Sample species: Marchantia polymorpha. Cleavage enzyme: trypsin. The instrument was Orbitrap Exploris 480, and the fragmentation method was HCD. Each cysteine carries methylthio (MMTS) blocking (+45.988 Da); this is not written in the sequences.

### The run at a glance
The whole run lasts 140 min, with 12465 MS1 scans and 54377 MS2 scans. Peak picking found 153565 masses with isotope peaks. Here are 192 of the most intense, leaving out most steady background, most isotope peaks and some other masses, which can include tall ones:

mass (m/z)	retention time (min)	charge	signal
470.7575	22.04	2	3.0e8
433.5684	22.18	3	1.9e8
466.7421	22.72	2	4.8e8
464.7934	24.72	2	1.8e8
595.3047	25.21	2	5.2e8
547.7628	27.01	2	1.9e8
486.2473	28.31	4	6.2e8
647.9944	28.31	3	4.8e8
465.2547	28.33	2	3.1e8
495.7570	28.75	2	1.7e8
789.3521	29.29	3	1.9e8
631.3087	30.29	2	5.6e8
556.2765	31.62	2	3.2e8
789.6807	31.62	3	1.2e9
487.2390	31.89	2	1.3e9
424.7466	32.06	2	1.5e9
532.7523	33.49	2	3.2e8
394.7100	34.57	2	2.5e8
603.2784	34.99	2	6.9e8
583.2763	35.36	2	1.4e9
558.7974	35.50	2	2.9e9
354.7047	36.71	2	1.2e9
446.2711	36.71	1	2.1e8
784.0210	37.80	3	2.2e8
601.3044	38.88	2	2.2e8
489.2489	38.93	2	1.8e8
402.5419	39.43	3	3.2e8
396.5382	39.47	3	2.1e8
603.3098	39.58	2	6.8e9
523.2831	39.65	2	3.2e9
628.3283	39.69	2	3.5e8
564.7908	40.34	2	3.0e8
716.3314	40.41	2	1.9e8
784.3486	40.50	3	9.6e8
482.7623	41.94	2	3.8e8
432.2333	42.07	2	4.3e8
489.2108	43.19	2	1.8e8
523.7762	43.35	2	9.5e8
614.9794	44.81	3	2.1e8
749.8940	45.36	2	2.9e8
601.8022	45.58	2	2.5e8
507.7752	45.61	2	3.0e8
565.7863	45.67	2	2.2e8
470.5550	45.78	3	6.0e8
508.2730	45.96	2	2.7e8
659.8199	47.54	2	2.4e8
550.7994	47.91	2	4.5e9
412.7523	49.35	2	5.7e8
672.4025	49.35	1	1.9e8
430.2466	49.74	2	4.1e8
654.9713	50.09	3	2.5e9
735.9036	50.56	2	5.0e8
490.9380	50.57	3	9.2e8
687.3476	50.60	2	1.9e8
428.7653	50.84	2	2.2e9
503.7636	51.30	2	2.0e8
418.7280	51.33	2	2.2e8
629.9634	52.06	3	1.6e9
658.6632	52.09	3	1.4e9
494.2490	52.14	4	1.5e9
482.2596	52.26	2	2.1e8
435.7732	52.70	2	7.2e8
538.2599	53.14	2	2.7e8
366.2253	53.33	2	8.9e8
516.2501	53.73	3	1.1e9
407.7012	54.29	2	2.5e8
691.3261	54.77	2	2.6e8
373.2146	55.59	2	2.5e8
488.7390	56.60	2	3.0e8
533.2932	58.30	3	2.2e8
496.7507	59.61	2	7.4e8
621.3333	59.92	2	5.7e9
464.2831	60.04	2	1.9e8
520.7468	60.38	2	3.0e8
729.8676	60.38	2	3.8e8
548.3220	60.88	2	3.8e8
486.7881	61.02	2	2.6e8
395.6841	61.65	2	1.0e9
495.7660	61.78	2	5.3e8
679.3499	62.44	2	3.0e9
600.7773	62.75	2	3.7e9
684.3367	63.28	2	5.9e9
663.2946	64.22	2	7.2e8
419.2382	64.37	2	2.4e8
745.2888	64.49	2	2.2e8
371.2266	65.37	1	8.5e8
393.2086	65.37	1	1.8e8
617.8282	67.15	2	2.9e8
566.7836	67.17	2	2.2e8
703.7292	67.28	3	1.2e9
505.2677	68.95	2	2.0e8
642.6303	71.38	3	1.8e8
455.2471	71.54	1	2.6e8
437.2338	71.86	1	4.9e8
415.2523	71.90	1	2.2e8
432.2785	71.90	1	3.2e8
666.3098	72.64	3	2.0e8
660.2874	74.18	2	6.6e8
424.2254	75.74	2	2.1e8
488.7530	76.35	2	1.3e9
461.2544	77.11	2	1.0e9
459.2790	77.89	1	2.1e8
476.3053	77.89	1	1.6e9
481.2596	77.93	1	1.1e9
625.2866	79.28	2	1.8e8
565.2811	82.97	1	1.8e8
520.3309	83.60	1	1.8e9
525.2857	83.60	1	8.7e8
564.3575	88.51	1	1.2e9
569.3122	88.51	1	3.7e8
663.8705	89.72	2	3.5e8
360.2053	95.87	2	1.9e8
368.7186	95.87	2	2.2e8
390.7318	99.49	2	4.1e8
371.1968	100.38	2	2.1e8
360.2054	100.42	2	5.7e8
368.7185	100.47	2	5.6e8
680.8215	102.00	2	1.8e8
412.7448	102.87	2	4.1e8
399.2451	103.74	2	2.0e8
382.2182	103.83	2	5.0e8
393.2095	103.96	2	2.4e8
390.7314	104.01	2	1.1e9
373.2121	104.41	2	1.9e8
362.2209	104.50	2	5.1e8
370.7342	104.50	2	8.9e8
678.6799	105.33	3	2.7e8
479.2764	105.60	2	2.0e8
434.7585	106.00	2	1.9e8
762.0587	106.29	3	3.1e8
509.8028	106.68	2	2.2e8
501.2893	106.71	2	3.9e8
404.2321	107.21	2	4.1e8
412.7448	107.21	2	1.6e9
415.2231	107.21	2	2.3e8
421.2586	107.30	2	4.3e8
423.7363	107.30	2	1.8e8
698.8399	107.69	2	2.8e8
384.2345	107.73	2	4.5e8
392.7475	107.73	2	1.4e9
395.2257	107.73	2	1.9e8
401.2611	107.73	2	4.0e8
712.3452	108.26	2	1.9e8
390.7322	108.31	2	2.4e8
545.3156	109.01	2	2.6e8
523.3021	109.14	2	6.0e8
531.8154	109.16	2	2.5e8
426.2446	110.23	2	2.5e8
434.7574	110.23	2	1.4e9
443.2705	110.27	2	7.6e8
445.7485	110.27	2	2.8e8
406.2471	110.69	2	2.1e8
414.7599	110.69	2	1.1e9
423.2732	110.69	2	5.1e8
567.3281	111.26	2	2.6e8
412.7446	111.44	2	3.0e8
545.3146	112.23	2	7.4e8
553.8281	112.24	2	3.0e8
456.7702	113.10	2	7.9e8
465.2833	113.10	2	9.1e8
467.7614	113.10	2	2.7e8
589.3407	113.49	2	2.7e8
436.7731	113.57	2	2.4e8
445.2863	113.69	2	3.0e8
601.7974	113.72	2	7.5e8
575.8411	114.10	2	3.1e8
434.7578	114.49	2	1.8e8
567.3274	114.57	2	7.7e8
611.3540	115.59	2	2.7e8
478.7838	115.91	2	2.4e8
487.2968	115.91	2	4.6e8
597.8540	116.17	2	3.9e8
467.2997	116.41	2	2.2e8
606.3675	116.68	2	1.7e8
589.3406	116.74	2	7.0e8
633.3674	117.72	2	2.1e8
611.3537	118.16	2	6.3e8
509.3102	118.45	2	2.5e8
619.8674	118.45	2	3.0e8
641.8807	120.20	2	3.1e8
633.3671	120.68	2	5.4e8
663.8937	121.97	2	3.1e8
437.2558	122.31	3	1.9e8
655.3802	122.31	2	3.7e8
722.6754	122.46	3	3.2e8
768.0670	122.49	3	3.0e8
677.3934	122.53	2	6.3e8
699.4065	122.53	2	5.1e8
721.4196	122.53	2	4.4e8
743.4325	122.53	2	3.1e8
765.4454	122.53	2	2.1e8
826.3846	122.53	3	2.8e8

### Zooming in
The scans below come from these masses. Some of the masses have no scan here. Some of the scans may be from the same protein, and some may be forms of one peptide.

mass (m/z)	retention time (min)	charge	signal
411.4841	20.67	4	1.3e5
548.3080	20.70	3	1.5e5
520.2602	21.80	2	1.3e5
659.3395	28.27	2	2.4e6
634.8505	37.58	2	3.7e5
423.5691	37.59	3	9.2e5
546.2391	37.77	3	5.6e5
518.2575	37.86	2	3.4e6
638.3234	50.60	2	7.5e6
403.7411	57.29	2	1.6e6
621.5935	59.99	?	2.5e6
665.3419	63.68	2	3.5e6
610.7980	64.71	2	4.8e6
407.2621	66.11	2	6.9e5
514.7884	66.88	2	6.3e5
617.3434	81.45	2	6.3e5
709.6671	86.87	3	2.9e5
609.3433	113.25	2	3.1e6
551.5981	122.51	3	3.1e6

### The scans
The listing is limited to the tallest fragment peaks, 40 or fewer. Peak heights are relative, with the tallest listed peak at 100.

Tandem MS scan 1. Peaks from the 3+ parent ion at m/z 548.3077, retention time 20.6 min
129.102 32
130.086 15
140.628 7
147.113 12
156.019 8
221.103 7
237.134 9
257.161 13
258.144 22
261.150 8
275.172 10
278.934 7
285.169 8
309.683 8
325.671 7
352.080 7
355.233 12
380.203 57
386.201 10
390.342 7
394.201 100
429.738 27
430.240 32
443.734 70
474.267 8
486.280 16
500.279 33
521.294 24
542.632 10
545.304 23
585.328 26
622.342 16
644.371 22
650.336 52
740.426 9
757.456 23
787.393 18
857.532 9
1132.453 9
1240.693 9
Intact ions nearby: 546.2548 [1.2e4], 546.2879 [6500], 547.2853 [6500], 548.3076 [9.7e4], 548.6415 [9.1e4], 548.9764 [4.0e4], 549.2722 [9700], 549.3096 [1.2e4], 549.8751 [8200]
Rank 1: RQVHEHVIVAAQQK
Assignment confidence: 0.99
Fragment annotation:
394.201 → b6^2
443.734 → b7^2
650.336 → b5
500.279 → b8^2
129.102 → y1-H2O
585.328 → b10^2
521.294 → b4
757.456 → y7
545.304 → y5
644.371 → y6
258.144 → y2-NH3
787.393 → b6
622.342 → a5
130.086 → y1-NH3
257.161 → y2-H2O
147.113 → y1
355.233 → int(IVAA)
542.632 → parent-NH3^3
386.201 → y3-NH3
275.172 → y2
237.134 → int(VH)
1240.693 → b11
740.426 → y7-NH3
261.150 → b4^2
285.169 → b2
474.267 → y4
325.671 → b5^2

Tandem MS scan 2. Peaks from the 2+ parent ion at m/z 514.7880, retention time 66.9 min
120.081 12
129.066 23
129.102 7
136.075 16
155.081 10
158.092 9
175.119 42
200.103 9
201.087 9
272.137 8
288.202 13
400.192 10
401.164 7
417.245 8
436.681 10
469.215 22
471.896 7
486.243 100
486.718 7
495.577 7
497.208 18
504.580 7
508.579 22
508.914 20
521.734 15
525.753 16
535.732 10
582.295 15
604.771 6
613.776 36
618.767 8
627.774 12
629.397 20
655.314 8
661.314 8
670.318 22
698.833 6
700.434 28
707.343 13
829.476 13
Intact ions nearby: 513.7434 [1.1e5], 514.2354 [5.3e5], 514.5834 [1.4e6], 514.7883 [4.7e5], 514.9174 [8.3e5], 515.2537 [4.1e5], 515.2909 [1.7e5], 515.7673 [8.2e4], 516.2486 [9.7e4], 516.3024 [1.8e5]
Rank 1: AGAEALVELR
Assignment confidence: 0.99
Fragment annotation:
175.119 → y1
700.434 → y6
129.066 → b2
629.397 → y5
829.476 → y7
288.202 → y2
200.103 → b3
158.092 → y1-NH3
417.245 → y3

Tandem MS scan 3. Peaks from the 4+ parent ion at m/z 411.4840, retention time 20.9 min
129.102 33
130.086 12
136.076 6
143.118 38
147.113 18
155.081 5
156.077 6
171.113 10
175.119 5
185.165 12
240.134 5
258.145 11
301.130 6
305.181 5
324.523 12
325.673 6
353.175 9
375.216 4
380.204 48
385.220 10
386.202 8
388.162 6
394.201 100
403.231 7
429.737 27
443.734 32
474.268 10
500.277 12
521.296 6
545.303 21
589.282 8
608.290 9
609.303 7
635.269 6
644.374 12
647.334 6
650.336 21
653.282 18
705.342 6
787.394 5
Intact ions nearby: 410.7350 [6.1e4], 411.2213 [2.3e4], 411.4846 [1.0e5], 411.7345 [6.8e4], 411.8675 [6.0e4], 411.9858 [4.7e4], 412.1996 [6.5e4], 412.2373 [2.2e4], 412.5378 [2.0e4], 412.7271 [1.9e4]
Same neutral mass as scan 1, at another charge and at about the same time. Recurring here: scan 1's b6, b6^2, b7^2, b8^2, y1, y4, y5 and y6.
Rank 1: RQVHEHVIVAAQQK
Assignment confidence: 0.99
Fragment annotation:
394.201 → b6^2
143.118 → int(VA-CO)
129.102 → y1-H2O
443.734 → b7^2
545.303 → y5
650.336 → b5
147.113 → y1
644.374 → y6
500.277 → b8^2
130.086 → y1-NH3
258.145 → y2-NH3
171.113 → int(VA)
385.220 → y3-H2O
474.268 → y4
386.202 → y3-NH3
403.231 → y3
521.296 → b4
325.673 → b5^2
787.394 → b6

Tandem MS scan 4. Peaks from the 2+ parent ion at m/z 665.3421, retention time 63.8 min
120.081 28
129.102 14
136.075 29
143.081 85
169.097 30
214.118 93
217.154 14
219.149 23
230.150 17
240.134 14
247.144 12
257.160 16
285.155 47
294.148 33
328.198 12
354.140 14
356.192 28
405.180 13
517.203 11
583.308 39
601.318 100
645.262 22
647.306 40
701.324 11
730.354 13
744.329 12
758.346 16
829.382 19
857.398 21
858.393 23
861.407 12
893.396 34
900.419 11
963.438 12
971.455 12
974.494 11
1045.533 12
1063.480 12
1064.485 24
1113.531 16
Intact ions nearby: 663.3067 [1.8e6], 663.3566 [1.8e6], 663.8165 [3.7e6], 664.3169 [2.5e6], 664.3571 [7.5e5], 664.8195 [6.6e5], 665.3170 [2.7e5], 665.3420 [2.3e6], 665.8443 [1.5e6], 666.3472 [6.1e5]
Rank 1: AAAAAISEHYQVV
Assignment confidence: 0.99
Fragment annotation:
214.118 → b3
143.081 → b2
285.155 → b4
136.075 → imm Y
356.192 → b5
257.160 → a4
1113.531 → b11
217.154 → y2
354.140 → int(SEH)
1045.533 → y9
861.407 → y7
328.198 → a5
517.203 → int(SEHY)
974.494 → y8

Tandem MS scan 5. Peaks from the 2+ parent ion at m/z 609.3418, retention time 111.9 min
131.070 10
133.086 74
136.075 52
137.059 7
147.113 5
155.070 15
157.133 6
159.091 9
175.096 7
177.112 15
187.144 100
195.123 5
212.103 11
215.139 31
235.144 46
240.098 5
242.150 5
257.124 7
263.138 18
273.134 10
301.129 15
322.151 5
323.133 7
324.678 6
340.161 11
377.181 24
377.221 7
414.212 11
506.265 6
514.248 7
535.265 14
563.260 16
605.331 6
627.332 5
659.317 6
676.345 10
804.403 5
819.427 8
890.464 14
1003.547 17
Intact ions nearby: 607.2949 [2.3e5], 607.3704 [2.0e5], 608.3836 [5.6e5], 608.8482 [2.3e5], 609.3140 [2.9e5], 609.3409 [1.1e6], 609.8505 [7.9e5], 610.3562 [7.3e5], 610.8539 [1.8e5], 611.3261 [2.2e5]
Rank 1: TILADVVEVMK
Assignment confidence: 0.99
Fragment annotation:
187.144 → a2
215.139 → b2
1003.547 → y9
890.464 → y8
819.427 → y7
377.221 → y3
506.265 → y4
605.331 → y5
147.113 → y1

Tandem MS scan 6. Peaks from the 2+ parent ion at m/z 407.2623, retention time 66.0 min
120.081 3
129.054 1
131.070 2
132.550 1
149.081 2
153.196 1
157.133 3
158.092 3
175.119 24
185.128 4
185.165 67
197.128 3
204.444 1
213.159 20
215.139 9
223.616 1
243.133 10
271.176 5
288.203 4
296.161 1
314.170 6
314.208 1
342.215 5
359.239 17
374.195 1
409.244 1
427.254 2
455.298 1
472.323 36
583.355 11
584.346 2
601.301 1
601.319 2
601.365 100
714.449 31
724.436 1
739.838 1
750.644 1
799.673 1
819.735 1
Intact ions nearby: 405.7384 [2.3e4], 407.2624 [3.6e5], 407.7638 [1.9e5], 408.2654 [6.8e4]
Rank 1: VLEIAIR
Assignment confidence: 0.99
Fragment annotation:
601.365 → y5
185.165 → a2
472.323 → y4
714.449 → y6
175.119 → y1
213.159 → b2
359.239 → y3
583.355 → y5-H2O
243.133 → int(LE)
215.139 → int(LE-CO)
314.170 → int(EIA)
271.176 → y2-NH3
342.215 → y3-NH3
185.128 → int(IA)
288.203 → y2
157.133 → int(IA-CO)
158.092 → y1-NH3
427.254 → int(LEIA)
296.161 → int(EIA-H2O)
455.298 → y4-NH3
314.208 → a3

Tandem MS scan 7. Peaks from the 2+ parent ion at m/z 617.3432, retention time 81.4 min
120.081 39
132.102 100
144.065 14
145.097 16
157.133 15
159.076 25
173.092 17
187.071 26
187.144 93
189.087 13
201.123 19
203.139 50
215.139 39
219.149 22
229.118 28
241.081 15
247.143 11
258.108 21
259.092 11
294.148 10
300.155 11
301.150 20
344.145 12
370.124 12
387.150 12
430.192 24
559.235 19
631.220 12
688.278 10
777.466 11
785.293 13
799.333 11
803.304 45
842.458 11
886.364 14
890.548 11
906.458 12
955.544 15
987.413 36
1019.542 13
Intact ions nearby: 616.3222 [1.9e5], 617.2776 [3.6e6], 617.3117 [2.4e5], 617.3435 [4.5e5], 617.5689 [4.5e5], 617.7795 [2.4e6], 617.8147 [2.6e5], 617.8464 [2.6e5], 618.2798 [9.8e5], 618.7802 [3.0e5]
Against scan 5, this peptide measures about 16.00 Da heavier. Recurring here: that scan's b2. Moved by the same mass: that scan's y8 to 906.458, y9 to 1019.542.
Rank 1: TILADVVEVM(ox)K
Assignment confidence: 0.90
Fragment annotation:
187.144 → a2
215.139 → b2
955.544 → y9-CH4SO
1019.542 → y9
906.458 → y8
842.458 → y8-CH4SO
294.148 → y2

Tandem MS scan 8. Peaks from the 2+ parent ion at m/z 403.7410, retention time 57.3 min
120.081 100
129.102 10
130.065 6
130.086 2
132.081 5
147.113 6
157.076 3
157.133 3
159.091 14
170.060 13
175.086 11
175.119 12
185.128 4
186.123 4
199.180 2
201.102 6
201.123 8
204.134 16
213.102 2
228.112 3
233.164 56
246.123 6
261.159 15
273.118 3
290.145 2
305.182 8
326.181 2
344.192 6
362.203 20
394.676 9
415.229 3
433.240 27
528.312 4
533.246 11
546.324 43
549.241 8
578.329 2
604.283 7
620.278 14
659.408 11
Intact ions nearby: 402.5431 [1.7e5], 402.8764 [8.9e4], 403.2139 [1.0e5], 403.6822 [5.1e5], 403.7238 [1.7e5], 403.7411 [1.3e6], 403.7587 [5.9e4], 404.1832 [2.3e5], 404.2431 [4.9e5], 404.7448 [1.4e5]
Rank 1: FLLAGTGK
Assignment confidence: 0.99
Fragment annotation:
120.081 → imm F
233.164 → a2
546.324 → y6
433.240 → y5
362.203 → y4
204.134 → y2
261.159 → b2
659.408 → y7
129.102 → y1-H2O
305.182 → y3
147.113 → y1
344.192 → y4-H2O
528.312 → y6-H2O
186.123 → y2-H2O
185.128 → int(LA)
415.229 → y5-H2O
157.133 → int(LA-CO)
130.086 → y1-NH3

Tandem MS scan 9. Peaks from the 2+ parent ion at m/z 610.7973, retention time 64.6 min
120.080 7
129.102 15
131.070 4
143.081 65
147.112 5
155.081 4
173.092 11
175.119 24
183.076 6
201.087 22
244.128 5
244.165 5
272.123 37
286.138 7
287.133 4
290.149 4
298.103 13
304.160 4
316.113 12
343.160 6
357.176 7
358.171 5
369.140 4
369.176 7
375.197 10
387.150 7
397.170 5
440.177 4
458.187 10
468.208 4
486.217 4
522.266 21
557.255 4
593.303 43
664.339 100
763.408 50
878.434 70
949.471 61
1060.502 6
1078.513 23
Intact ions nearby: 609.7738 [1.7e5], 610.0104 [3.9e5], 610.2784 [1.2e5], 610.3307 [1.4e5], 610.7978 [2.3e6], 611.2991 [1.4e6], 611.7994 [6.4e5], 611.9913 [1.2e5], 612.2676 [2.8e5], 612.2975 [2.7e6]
Rank 1: AAEADVAAFAER
Assignment confidence: 0.99
Fragment annotation:
664.339 → y6
878.434 → y8
143.081 → b2
949.471 → y9
763.408 → y7
593.303 → y5
272.123 → b3
175.119 → y1
1078.513 → y10
201.087 → int(AE)
522.266 → y4
298.103 → int(EAD-H2O)
316.113 → int(EAD)
173.092 → int(AE-CO)
375.197 → y3
458.187 → b5
120.080 → imm F
357.176 → int(ADVA)
387.150 → int(AEAD)
286.138 → int(ADV)
343.160 → b4
183.076 → int(AE-H2O)
1060.502 → y10-H2O
358.171 → y3-NH3
244.128 → a3
557.255 → b6
440.177 → b5-H2O
290.149 → int(AAF)
304.160 → y2
287.133 → y2-NH3

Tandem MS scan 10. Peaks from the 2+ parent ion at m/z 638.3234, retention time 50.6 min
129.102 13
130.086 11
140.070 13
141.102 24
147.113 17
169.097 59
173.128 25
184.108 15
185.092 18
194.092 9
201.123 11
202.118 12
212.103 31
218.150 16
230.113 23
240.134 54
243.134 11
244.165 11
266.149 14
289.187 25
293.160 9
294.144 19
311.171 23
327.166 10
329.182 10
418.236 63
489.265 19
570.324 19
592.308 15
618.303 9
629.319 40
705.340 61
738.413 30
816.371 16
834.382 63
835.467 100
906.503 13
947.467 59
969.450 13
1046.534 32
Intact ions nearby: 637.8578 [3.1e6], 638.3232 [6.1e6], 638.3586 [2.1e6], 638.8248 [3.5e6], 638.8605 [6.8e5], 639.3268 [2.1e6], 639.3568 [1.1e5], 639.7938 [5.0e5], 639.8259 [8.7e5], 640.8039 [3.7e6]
Rank 1: QTVLESEAEAAK
Assignment confidence: 0.99
Fragment annotation:
834.382 → y8
705.340 → y7
947.467 → y9
629.319 → parent-H2O^2
1046.534 → y10
212.103 → b2-H2O
289.187 → y3
311.171 → b3-H2O
230.113 → b2
489.265 → y5
147.113 → y1
218.150 → y2
816.371 → y8-H2O
969.450 → b9-H2O
129.102 → y1-H2O
202.118 → a2
201.123 → y2-NH3
243.134 → int(LE)
130.086 → y1-NH3
329.182 → b3
618.303 → y6

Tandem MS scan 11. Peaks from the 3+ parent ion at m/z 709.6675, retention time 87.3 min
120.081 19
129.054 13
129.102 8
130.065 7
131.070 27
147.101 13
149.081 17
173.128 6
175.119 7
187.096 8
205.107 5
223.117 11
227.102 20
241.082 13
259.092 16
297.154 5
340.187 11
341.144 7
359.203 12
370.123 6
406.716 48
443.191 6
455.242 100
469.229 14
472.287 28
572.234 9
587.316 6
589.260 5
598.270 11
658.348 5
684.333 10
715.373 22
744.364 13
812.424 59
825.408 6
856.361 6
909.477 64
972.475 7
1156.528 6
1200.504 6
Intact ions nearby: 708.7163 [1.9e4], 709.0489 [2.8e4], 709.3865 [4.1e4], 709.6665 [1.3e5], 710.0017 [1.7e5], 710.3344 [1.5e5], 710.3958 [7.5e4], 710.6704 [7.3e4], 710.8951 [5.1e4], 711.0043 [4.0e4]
Rank 1: QSFPELEEEEPPGADLPSR
Assignment confidence: 0.99
Fragment annotation:
455.242 → y9^2
909.477 → y9
812.424 → y8
406.716 → y8^2
472.287 → y4
715.373 → y7
227.102 → int(PE)
120.081 → imm F
259.092 → int(EE)
469.229 → int(PELE)
241.082 → int(EE-H2O)
359.203 → y3
598.270 → int(PELEE)
340.187 → int(PEL)
684.333 → b6-H2O
572.234 → b5-NH3
175.119 → y1
341.144 → int(PGAD)
443.191 → b4-NH3
1200.504 → b10-H2O
587.316 → y5
589.260 → b5
658.348 → y6

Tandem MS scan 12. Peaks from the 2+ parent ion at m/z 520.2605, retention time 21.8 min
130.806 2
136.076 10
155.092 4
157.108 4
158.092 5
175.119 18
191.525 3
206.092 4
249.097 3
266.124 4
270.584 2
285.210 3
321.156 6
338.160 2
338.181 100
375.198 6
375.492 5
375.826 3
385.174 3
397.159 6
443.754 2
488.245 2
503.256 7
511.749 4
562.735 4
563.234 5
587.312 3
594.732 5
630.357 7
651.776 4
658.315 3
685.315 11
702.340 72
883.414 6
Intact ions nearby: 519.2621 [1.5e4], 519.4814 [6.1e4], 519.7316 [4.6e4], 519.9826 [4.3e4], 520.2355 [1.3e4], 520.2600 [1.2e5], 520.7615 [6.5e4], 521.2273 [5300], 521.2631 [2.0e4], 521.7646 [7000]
Rank 1: RTETVDYR
Assignment confidence: 0.99
Fragment annotation:
338.181 → y2
702.340 → b6
175.119 → y1
685.315 → b6-NH3
136.076 → imm Y
883.414 → y7
321.156 → y2-NH3
158.092 → y1-NH3
157.108 → y1-H2O
511.749 → parent-NH3^2
587.312 → b5
488.245 → b4

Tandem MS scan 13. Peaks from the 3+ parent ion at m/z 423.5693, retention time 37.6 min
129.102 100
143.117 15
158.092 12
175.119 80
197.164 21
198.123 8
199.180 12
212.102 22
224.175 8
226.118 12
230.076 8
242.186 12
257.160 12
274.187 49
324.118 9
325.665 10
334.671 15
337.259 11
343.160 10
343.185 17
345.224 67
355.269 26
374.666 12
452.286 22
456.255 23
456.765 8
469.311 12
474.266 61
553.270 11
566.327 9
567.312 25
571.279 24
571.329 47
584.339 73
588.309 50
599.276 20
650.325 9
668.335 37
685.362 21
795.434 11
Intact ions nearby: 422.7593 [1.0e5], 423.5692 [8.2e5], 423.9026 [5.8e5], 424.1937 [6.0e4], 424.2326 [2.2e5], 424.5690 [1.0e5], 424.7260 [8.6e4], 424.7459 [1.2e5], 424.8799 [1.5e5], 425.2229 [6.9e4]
Rank 1: KLINDPNEAVR
Assignment confidence: 0.99
Fragment annotation:
175.119 → y1
584.339 → b5
345.224 → y3
474.266 → y4
588.309 → y5
274.187 → y2
668.335 → y6-NH3
355.269 → b3
567.312 → b5-NH3
571.279 → y5-NH3
456.255 → y4-H2O
212.102 → int(PN)
452.286 → b4-NH3
685.362 → y6
343.185 → y6^2
334.671 → y6-NH3^2
242.186 → b2
257.160 → y2-NH3
158.092 → y1-NH3
469.311 → b4
795.434 → b7
337.259 → b3-H2O
343.160 → int(IND)
566.327 → b5-H2O
224.175 → b2-H2O
230.076 → int(ND)

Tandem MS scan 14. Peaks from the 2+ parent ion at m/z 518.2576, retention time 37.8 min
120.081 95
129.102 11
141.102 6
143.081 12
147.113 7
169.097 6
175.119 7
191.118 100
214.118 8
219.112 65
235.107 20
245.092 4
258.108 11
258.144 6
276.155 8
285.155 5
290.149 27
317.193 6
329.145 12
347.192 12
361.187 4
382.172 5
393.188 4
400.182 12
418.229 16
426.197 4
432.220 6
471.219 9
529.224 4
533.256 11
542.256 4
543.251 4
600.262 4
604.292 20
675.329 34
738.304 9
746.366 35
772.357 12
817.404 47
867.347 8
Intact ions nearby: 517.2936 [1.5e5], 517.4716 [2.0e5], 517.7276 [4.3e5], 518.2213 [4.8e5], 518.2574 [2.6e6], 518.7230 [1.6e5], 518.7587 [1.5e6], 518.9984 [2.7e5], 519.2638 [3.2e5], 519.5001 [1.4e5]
Rank 1: AFAAAADAAEK
Assignment confidence: 0.99
Fragment annotation:
191.118 → a2
120.081 → imm F
219.112 → b2
817.404 → y9
746.366 → y8
675.329 → y7
290.149 → b3
604.292 → y6
418.229 → y4
143.081 → int(AA)
329.145 → int(AAAD)
347.192 → y3
533.256 → y5
258.108 → int(AAD)
129.102 → y1-H2O
214.118 → int(AAA)
276.155 → y2
147.113 → y1
258.144 → y2-H2O
432.220 → b5
285.155 → int(AAAA)
361.187 → b4

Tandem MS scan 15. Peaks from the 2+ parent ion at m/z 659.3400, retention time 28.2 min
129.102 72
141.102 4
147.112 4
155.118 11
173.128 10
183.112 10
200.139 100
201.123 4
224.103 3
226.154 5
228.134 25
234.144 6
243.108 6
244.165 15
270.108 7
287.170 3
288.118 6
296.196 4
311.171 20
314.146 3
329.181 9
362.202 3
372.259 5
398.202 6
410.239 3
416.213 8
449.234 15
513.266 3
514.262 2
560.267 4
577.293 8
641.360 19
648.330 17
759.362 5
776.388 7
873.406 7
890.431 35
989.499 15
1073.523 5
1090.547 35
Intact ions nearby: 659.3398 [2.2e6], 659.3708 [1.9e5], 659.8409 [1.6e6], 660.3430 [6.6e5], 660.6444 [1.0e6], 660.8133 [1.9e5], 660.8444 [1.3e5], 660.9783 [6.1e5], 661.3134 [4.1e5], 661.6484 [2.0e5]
Rank 1: NITVNQAQSQSK
Assignment confidence: 0.99
Fragment annotation:
200.139 → a2
129.102 → y1-H2O
890.431 → y8
1090.547 → y10
228.134 → b2
311.171 → b3-H2O
648.330 → y6
989.499 → y9
449.234 → y4
183.112 → int(TV-H2O)
173.128 → int(TV-CO)
329.181 → b3
577.293 → y5
776.388 → y7
873.406 → y8-NH3
234.144 → y2
243.108 → int(NQ)
1073.523 → y10-NH3
759.362 → y7-NH3
560.267 → y5-NH3
147.112 → y1
201.123 → int(TV)
410.239 → b4-H2O
314.146 → int(NQA)
362.202 → y3

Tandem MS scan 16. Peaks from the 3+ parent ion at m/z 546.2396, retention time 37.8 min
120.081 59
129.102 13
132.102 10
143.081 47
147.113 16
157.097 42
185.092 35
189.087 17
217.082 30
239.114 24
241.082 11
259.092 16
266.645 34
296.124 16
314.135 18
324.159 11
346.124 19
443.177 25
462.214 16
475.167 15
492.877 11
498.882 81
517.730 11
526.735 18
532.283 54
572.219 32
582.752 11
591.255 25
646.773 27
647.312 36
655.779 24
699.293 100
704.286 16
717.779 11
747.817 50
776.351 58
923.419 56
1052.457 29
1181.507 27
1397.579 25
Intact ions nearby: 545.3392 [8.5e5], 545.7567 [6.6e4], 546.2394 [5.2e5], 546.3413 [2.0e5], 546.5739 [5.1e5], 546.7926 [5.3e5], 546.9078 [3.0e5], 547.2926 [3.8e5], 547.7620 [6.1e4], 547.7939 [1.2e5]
Rank 1: AAPSEEEFEDNRDK
Assignment confidence: 0.99
Fragment annotation:
699.293 → y11^2
498.882 → y12^3
120.081 → imm F
776.351 → y6
923.419 → y7
532.283 → y4
747.817 → y12^2
143.081 → b2
157.097 → int(PS-CO)
647.312 → y5
185.092 → int(PS)
266.645 → y4^2
572.219 → int(PSEEE)
217.082 → int(SE)
1052.457 → y8
1181.507 → y9
646.773 → y10-H2O^2
591.255 → y9^2
443.177 → int(PSEE)
1397.579 → y11
655.779 → y10^2
346.124 → int(SEE)
314.135 → int(PSE)
526.735 → y8^2
189.087 → int(SE-CO)
259.092 → int(EE)
296.124 → int(PSE-H2O)
462.214 → y7^2
147.113 → y1
475.167 → int(SEEE)
129.102 → y1-H2O
241.082 → int(EE-H2O)
517.730 → y8-H2O^2
324.159 → y5^2

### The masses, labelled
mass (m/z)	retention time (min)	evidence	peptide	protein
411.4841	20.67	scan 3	RQVHEHVIVAAQQK	RNA helicase (A0A176WQ92)
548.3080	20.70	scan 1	RQVHEHVIVAAQQK	RNA helicase (A0A176WQ92)
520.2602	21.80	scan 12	RTETVDYR	EamA domain-containing protein (A0A176WLH9)
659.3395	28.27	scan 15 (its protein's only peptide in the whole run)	NITVNQAQSQSK	RRM domain-containing protein (A0A176W0Y2) (rests on one peptide)
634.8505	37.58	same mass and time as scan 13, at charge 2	KLINDPNEAVR	3,4-dihydroxy-2-butanone kinase (A0A176WEB1)
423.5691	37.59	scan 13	KLINDPNEAVR	3,4-dihydroxy-2-butanone kinase (A0A176WEB1)
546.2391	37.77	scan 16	AAPSEEEFEDNRDK	RNA helicase (A0A176WQ92)
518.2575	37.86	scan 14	AFAAAADAAEK	3,4-dihydroxy-2-butanone kinase (A0A176WEB1)
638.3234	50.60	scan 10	QTVLESEAEAAK	RNA helicase (A0A176WQ92)
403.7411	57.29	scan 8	FLLAGTGK	EamA domain-containing protein (A0A176WLH9)
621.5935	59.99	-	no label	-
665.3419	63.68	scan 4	AAAAAISEHYQVV	3,4-dihydroxy-2-butanone kinase (A0A176WEB1)
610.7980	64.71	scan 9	AAEADVAAFAER	RNA helicase (A0A176WQ92)
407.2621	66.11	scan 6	VLEIAIR	3,4-dihydroxy-2-butanone kinase (A0A176WEB1)
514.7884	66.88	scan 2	AGAEALVELR	3,4-dihydroxy-2-butanone kinase (A0A176WEB1)
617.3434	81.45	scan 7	TILADVVEVM(ox)K	RNA helicase (A0A176WQ92)
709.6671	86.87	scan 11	QSFPELEEEEPPGADLPSR	RNA helicase (A0A176WQ92)
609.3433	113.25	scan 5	TILADVVEVMK	RNA helicase (A0A176WQ92)
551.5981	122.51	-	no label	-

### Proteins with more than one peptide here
- Scans 1, 3, 5, 7, 9, 10, 11 and 16: 6 peptides of RNA helicase (AXG93_4735s1010, A0A176WQ92). These scans cover residues 381-394, 481-492, 500-511, 517-527, 530-543 and 552-570 of its 794 residues.
- Scans 2, 4, 6, 13 and 14: 5 peptides of 3,4-dihydroxy-2-butanone kinase (AXG93_3415s1380, A0A176WEB1). These scans cover residues 6-16, 380-396, 530-540 and 580-592 of its 592 residues.
- Scans 8 and 12: 2 peptides of EamA domain-containing protein (AXG93_4773s1350, A0A176WLH9). These scans cover residues 12-19 and 26-33 of its 439 residues.